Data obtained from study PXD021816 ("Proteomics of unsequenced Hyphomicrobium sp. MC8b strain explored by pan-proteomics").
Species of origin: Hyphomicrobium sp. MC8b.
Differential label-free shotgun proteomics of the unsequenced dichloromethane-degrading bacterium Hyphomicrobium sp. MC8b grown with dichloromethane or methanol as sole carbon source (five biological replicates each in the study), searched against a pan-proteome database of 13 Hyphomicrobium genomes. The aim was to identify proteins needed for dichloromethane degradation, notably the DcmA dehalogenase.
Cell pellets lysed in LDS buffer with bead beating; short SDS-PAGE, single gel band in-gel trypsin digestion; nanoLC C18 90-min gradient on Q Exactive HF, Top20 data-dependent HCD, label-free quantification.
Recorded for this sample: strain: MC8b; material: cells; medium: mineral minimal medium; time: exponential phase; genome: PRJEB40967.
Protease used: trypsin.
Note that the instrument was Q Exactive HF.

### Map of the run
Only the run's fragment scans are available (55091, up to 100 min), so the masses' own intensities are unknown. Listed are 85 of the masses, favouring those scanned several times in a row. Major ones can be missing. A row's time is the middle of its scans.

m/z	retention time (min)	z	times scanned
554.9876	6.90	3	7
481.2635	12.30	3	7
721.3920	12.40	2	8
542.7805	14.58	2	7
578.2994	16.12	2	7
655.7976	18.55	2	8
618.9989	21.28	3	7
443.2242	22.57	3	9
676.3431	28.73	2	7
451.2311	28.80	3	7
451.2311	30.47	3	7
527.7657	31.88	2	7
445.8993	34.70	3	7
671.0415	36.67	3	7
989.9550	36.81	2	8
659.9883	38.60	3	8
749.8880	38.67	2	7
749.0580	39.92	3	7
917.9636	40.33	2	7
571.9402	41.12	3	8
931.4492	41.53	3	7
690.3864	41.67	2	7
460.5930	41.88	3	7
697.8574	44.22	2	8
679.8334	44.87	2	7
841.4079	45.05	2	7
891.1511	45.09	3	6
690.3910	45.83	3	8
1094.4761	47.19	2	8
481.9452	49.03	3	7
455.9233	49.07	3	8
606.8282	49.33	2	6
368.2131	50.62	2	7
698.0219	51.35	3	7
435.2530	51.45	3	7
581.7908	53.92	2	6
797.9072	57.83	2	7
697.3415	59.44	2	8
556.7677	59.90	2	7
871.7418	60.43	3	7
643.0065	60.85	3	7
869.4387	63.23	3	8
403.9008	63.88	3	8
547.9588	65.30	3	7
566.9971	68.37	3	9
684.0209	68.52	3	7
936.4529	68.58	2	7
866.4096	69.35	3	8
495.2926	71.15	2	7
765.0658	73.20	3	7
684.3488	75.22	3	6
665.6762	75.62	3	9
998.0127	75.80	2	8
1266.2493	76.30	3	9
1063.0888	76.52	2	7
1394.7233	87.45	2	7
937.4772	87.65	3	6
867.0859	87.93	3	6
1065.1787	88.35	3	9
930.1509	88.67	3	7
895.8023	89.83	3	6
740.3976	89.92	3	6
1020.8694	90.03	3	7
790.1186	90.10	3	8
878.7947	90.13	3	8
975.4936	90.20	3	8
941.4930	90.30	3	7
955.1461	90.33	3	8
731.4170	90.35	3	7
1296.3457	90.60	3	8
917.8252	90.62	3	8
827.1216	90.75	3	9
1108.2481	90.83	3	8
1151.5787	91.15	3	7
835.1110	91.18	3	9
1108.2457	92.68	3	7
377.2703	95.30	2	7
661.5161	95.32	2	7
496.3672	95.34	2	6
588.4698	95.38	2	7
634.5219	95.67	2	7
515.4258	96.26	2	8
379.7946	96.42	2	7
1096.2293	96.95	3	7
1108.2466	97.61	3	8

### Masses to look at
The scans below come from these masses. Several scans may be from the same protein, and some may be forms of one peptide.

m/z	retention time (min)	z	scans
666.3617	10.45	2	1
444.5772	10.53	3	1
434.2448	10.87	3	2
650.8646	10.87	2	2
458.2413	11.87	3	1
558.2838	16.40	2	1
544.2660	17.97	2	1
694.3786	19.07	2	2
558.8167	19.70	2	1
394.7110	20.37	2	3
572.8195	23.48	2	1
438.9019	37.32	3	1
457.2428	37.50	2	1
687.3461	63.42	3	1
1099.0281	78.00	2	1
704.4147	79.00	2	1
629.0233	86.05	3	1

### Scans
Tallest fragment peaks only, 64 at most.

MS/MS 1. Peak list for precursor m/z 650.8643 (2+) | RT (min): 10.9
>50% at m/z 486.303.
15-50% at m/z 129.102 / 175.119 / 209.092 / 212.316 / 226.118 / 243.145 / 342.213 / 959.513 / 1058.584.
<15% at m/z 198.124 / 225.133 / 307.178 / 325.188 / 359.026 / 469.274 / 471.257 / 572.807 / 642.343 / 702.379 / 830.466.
Possible identities:
1. NKVEKTDPLTR (0.99)
Peak annotations: {"175.12": "y1", "486.30": "y4", "702.38": "y6", "830.47": "y7", "959.51": "y8", "1058.58": "y9", "243.15": "b2", "342.21": "b3", "471.26": "b4", "469.27": "y4-NH3", "225.13": "b2-H2O", "226.12": "b2-NH3", "325.19": "b3-NH3", "642.34": "parent-NH3++"}

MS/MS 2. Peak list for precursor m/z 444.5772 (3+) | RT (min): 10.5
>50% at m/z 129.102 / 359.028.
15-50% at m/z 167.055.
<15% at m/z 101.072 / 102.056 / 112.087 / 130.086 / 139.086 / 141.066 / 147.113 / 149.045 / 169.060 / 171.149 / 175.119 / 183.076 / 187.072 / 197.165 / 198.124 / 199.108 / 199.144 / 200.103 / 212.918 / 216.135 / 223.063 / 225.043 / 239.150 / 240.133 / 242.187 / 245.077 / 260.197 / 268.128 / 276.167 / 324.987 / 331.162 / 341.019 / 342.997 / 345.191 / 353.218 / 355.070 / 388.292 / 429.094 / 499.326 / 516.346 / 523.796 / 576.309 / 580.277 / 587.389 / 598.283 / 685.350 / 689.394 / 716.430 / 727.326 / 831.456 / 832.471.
Possible identities:
1. EGVSKDEAQKLK (0.99)
Peak annotations: {"147.11": "y1", "260.20": "y2", "388.29": "y3", "516.35": "y4", "587.39": "y5", "716.43": "y6", "831.46": "y7", "523.80": "y9++", "187.07": "b2", "129.10": "y1-H2O", "130.09": "y1-NH3", "242.19": "y2-H2O", "499.33": "y4-NH3", "169.06": "b2-H2O", "268.13": "b3-H2O", "598.28": "b6-H2O", "727.33": "b7-H2O", "102.06": "a1", "101.07": "immonium Q"}

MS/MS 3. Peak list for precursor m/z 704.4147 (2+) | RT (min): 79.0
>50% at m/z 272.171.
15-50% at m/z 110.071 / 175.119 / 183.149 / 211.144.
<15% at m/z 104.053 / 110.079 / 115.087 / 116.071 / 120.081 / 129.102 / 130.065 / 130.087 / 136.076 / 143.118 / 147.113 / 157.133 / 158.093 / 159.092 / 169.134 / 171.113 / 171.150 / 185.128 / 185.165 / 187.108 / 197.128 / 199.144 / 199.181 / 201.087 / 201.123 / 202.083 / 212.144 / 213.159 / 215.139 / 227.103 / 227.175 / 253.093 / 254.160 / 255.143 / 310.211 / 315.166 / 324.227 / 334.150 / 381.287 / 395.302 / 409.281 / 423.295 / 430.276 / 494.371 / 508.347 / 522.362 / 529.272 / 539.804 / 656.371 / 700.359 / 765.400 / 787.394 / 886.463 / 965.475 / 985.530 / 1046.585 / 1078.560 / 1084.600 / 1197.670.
Possible identities:
1. LPIVVVSALEDPR (0.99)
Peak annotations: {"175.12": "y1", "272.17": "y2", "700.36": "y6", "787.39": "y7", "886.46": "y8", "985.53": "y9", "1084.60": "y10", "1197.67": "y11", "211.14": "b2", "324.23": "b3", "423.30": "b4", "522.36": "b5", "158.09": "y1-NH3", "254.16": "y2-H2O", "255.14": "y2-NH3", "183.15": "a2", "395.30": "a4", "494.37": "a5", "157.13": "int. AL-CO", "171.15": "int. VV-CO", "185.13": "int. AL", "185.17": "int. IV-CO", "187.11": "int. VS", "199.14": "int. VV", "213.16": "int. IV", "310.21": "int. PIV", "409.28": "int. PIVV", "508.35": "int. PIVVV"}

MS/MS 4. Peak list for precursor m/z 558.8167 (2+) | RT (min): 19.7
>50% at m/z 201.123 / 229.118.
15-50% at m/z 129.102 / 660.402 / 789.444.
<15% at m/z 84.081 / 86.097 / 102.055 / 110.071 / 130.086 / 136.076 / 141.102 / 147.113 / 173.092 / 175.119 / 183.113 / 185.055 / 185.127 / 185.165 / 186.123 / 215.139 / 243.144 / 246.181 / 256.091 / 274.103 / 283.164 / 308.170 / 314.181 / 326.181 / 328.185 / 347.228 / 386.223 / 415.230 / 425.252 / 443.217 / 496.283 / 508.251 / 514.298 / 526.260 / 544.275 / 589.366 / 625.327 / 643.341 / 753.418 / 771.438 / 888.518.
Possible identities:
1. DLVEAGGKTVK (0.99)
Peak annotations: {"147.11": "y1", "246.18": "y2", "347.23": "y3", "589.37": "y6", "660.40": "y7", "789.44": "y8", "888.52": "y9", "229.12": "b2", "328.19": "b3", "129.10": "y1-H2O", "130.09": "y1-NH3", "771.44": "y8-H2O", "386.22": "y8-H2O++", "201.12": "a2", "186.12": "int. GK", "243.14": "int. GGK", "314.18": "int. AGGK", "84.08": "immonium K-NH3", "86.10": "immonium L/I", "102.06": "immonium E"}

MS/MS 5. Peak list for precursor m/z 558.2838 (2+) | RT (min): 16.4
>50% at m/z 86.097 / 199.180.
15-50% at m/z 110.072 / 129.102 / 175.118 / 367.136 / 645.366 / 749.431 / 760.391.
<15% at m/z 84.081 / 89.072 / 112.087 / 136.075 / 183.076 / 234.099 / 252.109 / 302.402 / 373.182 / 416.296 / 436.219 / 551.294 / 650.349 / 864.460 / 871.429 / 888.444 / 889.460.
Possible identities:
1. GGHDVVVYNR (0.90)
Peak annotations: {"175.12": "y1", "551.29": "y4", "749.43": "y6", "864.46": "y7", "252.11": "b3", "367.14": "b4", "234.10": "b3-H2O", "110.07": "immonium H", "112.09": "immonium R-NH3", "136.08": "immonium Y"}

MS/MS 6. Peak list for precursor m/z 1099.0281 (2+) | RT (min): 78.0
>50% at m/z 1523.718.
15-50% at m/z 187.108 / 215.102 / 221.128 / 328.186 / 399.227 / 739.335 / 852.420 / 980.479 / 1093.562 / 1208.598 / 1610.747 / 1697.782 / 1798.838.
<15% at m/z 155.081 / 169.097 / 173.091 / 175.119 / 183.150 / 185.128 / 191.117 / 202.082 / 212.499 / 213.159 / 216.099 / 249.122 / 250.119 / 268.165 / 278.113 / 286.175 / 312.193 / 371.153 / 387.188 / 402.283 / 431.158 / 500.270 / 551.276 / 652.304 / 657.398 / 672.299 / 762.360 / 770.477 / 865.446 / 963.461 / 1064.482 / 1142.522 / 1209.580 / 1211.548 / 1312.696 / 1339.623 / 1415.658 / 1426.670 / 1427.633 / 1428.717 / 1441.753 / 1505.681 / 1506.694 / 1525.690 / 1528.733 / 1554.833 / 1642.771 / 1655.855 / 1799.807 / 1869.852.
Possible identities:
1. DVIATSSPSMDIQISSNFER (0.99)
Peak annotations: {"175.12": "y1", "652.30": "y5", "739.34": "y6", "852.42": "y7", "980.48": "y8", "1093.56": "y9", "1208.60": "y10", "1339.62": "y11", "1426.67": "y12", "1523.72": "y13", "762.36": "y13++", "1610.75": "y14", "1697.78": "y15", "1798.84": "y16", "1869.85": "y17", "215.10": "b2", "328.19": "b3", "399.23": "b4", "500.27": "b5", "963.46": "y8-NH3", "1506.69": "y13-NH3", "187.11": "a2", "155.08": "int. AT-H2O", "173.09": "int. AT", "185.13": "int. IA", "202.08": "int. SN", "213.16": "int. VI", "268.17": "int. IAT-H2O", "286.18": "int. IAT", "431.16": "int. PSMD", "672.30": "int. PSMDIQ"}

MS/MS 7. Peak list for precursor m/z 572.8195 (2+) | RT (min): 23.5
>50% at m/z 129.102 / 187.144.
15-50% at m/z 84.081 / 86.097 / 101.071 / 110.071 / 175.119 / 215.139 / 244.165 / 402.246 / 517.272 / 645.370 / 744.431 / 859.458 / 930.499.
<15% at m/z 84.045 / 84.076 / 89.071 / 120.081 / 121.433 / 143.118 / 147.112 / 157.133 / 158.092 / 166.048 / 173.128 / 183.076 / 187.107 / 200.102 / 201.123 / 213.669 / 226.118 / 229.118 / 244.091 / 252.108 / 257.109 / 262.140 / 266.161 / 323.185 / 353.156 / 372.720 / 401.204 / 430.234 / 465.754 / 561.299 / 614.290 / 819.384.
Possible identities:
1. TLADVKDQVR (0.99)
Peak annotations: {"175.12": "y1", "402.25": "y3", "517.27": "y4", "645.37": "y5", "323.19": "y5++", "744.43": "y6", "372.72": "y6++", "859.46": "y7", "430.23": "y7++", "930.50": "y8", "465.75": "y8++", "215.14": "b2", "401.20": "b4", "158.09": "y1-NH3", "187.14": "a2", "244.09": "int. DQ", "84.05": "immonium Q-NH3", "84.08": "immonium K-NH3", "86.10": "immonium L/I", "101.07": "immonium Q"}

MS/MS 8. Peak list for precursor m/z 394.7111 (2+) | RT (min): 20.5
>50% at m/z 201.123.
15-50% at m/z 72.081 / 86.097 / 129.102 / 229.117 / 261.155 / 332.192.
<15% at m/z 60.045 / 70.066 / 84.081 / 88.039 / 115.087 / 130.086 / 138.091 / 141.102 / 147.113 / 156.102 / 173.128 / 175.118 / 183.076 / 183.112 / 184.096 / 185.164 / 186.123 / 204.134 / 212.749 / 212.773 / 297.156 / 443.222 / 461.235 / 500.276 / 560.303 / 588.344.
Compared with scan 4, the neutral mass is about 328.21 Da lighter. Shared peaks include scan 4's b2 and y1. Moved by the same mass: that scan's y6 to 261.16 (y3 here), y7 to 332.19 (y4 here), y8 to 461.24 (y5 here), y9 to 560.30 (y6 here).
Possible identities:
1. DLVEAGGK (0.99)
Peak annotations: {"147.11": "y1", "204.13": "y2", "261.16": "y3", "332.19": "y4", "461.24": "y5", "560.30": "y6", "229.12": "b2", "129.10": "y1-H2O", "130.09": "y1-NH3", "186.12": "y2-H2O", "443.22": "y5-H2O", "88.04": "a1", "201.12": "a2", "72.08": "immonium V", "84.08": "immonium K-NH3", "86.10": "immonium L/I"}

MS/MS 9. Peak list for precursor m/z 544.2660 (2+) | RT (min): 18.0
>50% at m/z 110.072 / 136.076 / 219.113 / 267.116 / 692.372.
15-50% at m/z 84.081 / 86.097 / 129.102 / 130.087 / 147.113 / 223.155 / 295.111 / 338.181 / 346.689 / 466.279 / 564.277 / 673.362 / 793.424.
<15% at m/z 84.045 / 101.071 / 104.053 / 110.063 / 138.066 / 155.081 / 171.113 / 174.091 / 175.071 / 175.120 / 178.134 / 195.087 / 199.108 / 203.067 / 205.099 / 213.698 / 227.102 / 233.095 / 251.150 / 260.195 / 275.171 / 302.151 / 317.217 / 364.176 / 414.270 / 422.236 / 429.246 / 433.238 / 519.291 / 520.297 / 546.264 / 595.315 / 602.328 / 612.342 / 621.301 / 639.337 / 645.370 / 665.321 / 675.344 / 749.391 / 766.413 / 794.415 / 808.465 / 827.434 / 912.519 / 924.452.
Possible identities:
1. YMTPEYRK (0.99)
Peak annotations: {"147.11": "y1", "466.28": "y3", "595.32": "y4", "692.37": "y5", "346.69": "y5++", "793.42": "y6", "924.45": "y7", "295.11": "b2", "129.10": "y1-H2O", "130.09": "y1-NH3", "675.34": "y5-NH3", "338.18": "y5-NH3++", "267.12": "a2", "546.26": "int. PEYR", "84.05": "immonium E-H2O", "84.08": "immonium K-NH3", "104.05": "immonium M", "136.08": "immonium Y"}

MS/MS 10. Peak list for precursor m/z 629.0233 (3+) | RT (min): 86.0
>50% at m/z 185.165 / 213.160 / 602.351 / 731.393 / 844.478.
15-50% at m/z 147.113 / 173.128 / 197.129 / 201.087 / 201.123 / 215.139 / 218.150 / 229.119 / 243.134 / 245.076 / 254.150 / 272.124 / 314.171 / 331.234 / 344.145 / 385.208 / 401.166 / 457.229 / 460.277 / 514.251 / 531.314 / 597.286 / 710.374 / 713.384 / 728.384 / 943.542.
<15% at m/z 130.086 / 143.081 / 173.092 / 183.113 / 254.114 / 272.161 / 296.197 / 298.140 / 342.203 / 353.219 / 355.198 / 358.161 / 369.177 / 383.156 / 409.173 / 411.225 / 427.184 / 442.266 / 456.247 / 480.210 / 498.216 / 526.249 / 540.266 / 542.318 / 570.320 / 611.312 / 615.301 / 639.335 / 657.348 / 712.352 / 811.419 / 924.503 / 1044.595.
Possible identities: not identified

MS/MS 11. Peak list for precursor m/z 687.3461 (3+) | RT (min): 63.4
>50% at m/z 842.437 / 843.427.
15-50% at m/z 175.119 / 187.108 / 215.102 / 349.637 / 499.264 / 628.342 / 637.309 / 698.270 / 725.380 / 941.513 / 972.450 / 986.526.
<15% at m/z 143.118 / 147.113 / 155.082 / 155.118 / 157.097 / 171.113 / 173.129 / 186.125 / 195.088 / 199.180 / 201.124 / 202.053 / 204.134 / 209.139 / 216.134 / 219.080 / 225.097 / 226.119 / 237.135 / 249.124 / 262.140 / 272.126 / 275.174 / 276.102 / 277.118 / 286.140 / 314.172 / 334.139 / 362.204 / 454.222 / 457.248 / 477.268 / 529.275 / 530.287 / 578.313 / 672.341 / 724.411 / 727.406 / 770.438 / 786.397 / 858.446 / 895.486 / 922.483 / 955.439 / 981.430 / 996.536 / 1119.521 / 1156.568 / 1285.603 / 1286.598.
Possible identities:
1. GRDVTVVDVFEGVGMHSAGK (0.99)
Peak annotations: {"147.11": "y1", "204.13": "y2", "275.17": "y3", "362.20": "y4", "499.26": "y5", "786.40": "y8", "843.43": "y9", "972.45": "y10", "1119.52": "y11", "529.28": "b5", "628.34": "b6", "727.41": "b7", "842.44": "b8", "941.51": "b9", "186.13": "y2-H2O", "187.11": "y2-NH3", "955.44": "y10-NH3", "157.10": "int. GV", "173.13": "int. VT-CO", "201.12": "int. VT", "215.10": "int. DV", "225.10": "int. HS", "249.12": "int. FE-CO", "277.12": "int. FE", "286.14": "int. EGV", "314.17": "int. VVD", "334.14": "int. FEG"}

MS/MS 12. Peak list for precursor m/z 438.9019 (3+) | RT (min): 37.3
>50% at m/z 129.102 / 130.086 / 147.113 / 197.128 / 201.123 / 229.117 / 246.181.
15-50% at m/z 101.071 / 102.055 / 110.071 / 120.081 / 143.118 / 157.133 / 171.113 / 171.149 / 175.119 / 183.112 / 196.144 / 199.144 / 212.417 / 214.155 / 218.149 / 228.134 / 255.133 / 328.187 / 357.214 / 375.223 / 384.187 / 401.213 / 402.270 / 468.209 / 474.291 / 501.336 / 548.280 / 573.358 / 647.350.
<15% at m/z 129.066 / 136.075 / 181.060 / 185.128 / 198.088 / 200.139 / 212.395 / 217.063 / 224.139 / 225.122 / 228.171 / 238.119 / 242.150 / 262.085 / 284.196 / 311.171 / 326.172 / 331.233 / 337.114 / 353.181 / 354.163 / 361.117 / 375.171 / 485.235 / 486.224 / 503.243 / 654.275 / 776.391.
Possible identities:
1. QLEDQGAVVEVK (0.99)
Peak annotations: {"147.11": "y1", "246.18": "y2", "375.22": "y3", "474.29": "y4", "573.36": "y5", "242.15": "b2", "486.22": "b4", "129.10": "y1-H2O", "130.09": "y1-NH3", "228.17": "y2-H2O", "357.21": "y3-H2O", "224.14": "b2-H2O", "225.12": "b2-NH3", "353.18": "b3-H2O", "354.16": "b3-NH3", "468.21": "b4-H2O", "654.28": "b6-NH3", "101.07": "a1", "214.16": "a2", "228.13": "int. GAV", "328.19": "int. VVE", "102.06": "immonium E"}

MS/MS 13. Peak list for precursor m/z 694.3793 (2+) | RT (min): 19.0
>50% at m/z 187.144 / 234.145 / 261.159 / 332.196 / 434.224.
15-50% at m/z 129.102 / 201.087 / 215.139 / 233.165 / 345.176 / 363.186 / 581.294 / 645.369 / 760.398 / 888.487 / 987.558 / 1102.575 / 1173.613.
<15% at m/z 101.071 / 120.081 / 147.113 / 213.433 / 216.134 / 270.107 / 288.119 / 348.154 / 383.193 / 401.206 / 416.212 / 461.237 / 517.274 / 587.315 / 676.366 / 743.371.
Compared with scan 7, this peptide measures about 243.12 Da heavier. Shared peaks include scan 7's b2 and b4. Moved by the same mass: that scan's y3 to 645.37 (y5 here), y4 to 760.40 (y6 here), y5 to 888.49 (y7 here), y6 to 987.56 (y8 here), y7 to 1102.58 (y9 here).
Possible identities:
1. TLADVKDQVRDK (0.99)
Peak annotations: {"147.11": "y1", "645.37": "y5", "760.40": "y6", "888.49": "y7", "987.56": "y8", "1102.58": "y9", "1173.61": "y10", "587.32": "y10++", "215.14": "b2", "401.21": "b4", "129.10": "y1-H2O", "743.37": "y6-NH3", "383.19": "b4-H2O", "187.14": "a2", "101.07": "immonium Q"}

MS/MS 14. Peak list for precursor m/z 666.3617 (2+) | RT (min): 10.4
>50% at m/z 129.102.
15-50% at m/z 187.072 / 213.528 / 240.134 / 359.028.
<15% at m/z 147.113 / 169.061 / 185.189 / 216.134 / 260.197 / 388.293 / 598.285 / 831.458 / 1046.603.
Same neutral mass as scan 2, in a different charge state and at about the same time. Recurring here: that scan's b2, y1, y2, y3 and y7.
Possible identities:
1. EGVSKDEAQKLK (0.99)
Peak annotations: {"147.11": "y1", "260.20": "y2", "388.29": "y3", "831.46": "y7", "187.07": "b2", "129.10": "y1-H2O", "169.06": "b2-H2O", "598.29": "b6-H2O"}

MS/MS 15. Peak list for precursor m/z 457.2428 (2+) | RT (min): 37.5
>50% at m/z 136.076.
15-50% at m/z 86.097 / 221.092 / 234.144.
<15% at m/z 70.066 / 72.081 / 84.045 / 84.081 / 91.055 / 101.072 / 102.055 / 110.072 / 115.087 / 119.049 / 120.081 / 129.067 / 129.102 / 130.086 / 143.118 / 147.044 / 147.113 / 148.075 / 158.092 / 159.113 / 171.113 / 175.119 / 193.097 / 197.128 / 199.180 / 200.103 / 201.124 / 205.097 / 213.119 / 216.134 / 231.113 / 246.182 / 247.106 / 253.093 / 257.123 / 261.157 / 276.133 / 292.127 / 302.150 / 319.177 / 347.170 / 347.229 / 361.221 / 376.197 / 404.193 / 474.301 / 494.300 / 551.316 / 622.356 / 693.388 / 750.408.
Possible identities:
1. YGAAGFISK (0.99)
Peak annotations: {"147.11": "y1", "234.14": "y2", "347.23": "y3", "494.30": "y4", "551.32": "y5", "622.36": "y6", "693.39": "y7", "750.41": "y8", "221.09": "b2", "292.13": "b3", "129.10": "y1-H2O", "130.09": "y1-NH3", "216.13": "y2-H2O", "193.10": "a2", "101.07": "int. GA-CO", "129.07": "int. GA", "200.10": "int. GAA", "201.12": "int. IS", "205.10": "int. GF", "257.12": "int. GAAG", "261.16": "int. FI", "276.13": "int. AGF", "347.17": "int. AAGF", "84.08": "immonium K-NH3", "86.10": "immonium L/I", "120.08": "immonium F", "136.08": "immonium Y"}

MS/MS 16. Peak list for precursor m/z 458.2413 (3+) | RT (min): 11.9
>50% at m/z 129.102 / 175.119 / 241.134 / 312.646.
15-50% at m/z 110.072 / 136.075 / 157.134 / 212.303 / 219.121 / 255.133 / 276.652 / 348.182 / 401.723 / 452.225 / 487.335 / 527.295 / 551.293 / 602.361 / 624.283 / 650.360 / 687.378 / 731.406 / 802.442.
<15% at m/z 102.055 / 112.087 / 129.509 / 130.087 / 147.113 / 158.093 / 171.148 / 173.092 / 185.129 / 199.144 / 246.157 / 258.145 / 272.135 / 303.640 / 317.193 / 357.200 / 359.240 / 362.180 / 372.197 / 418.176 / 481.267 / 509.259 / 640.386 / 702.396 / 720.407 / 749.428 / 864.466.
Compared with scan 5, the neutral mass is about 257.15 Da heavier. The peaks in common include scan 5's y1, y4, y6 and y7. Moved by the same mass: that scan's b3 to 509.26 (b5 here), b4 to 624.28 (b6 here).
Possible identities:
1. TRGGHDVVVYNR (0.99)
Peak annotations: {"175.12": "y1", "452.23": "y3", "551.29": "y4", "650.36": "y5", "749.43": "y6", "864.47": "y7", "158.09": "b3++", "372.20": "b4", "509.26": "b5", "255.13": "b5++", "624.28": "b6", "312.65": "b6++", "362.18": "b7++", "272.14": "y2-NH3", "303.64": "b6-H2O++", "171.15": "int. VV-CO", "199.14": "int. VV", "110.07": "immonium H", "112.09": "immonium R-NH3", "136.08": "immonium Y"}

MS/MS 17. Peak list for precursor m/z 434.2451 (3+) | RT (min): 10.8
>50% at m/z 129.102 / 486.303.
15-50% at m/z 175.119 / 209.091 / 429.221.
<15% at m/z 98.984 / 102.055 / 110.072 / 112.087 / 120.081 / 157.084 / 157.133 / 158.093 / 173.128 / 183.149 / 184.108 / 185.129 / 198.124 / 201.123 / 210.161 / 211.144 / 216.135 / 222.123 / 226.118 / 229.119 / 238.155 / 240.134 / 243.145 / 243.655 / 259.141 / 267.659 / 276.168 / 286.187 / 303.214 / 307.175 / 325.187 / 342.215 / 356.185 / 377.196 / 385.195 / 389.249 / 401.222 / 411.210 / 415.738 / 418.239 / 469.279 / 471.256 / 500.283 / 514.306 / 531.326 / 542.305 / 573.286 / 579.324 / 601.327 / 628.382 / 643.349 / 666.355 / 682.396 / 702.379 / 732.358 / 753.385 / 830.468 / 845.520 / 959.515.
Same neutral mass as scan 1, at another charge and at about the same time. Recurring here: scan 1's b2, b3, b4, y1, y4, y6, y7 and y8.
Possible identities:
1. NKVEKTDPLTR (0.95)
Peak annotations: {"175.12": "y1", "276.17": "y2", "389.25": "y3", "486.30": "y4", "243.66": "y4++", "601.33": "y5", "702.38": "y6", "830.47": "y7", "415.74": "y7++", "959.52": "y8", "243.15": "b2", "342.22": "b3", "471.26": "b4", "158.09": "y1-NH3", "259.14": "y2-NH3", "469.28": "y4-NH3", "226.12": "b2-NH3", "325.19": "b3-NH3", "682.40": "b6-H2O", "102.06": "immonium E", "112.09": "immonium R-NH3"}

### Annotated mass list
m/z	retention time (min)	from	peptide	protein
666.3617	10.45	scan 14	EGVSKDEAQKLK	rplL
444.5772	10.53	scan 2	EGVSKDEAQKLK	rplL
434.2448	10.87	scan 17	NKVEKTDPLTR	Parvulin-like PPIase (A0A1I7NWB2)
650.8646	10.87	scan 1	NKVEKTDPLTR	Parvulin-like PPIase (A0A1I7NWB2)
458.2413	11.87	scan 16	TRGGHDVVVYNR	3-hydroxyisobutyrate dehydrogenase (A0A1I7NWW6)
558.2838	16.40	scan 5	GGHDVVVYNR	3-hydroxyisobutyrate dehydrogenase (A0A1I7NWW6)
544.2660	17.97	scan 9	YMTPEYRK	Parvulin-like PPIase (A0A1I7NWB2)
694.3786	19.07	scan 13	TLADVKDQVRDK	Parvulin-like PPIase (A0A1I7NWB2)
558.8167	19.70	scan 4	DLVEAGGKTVK	rplL
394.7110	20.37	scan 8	DLVEAGGK	rplL
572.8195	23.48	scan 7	TLADVKDQVR	Parvulin-like PPIase (A0A1I7NWB2)
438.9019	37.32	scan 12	QLEDQGAVVEVK	rplL
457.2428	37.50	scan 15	YGAAGFISK	LuxR family transcriptional regulator (N0BG54)
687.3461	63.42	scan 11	GRDVTVVDVFEGVGMHSAGK	-
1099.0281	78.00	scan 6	DVIATSSPSMDIQISSNFER	-
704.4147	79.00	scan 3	LPIVVVSALEDPR	LuxR family transcriptional regulator (N0BG54)
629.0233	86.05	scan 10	unknown	-

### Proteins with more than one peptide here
- Scans 1, 7, 9, 13 and 17: 4 peptides of Parvulin-like PPIase (SAMN04488557_3909, A0A1I7NWB2, Hyphomicrobium facile). These scans cover residues 221-228, 360-371 and 521-531 of its 629 residues.
- Scans 2, 4, 8, 12 and 14: 4 peptides of Large ribosomal subunit protein bL12 (rplL, A0A1I7NCX2, Hyphomicrobium facile). These scans cover residues 88-110 and 112-123 of its 123 residues.
- Scans 3 and 15: 2 peptides of LuxR family transcriptional regulator (HYPDE_38808, N0BG54, Hyphomicrobium denitrificans). These scans cover residues 80-92 and 100-108 of its 225 residues.
- Scans 5 and 16: 2 peptides of 3-hydroxyisobutyrate dehydrogenase (SAMN04488557_4155, A0A1I7NWW6, Hyphomicrobium facile). These scans cover residues 22-33 of its 293 residues.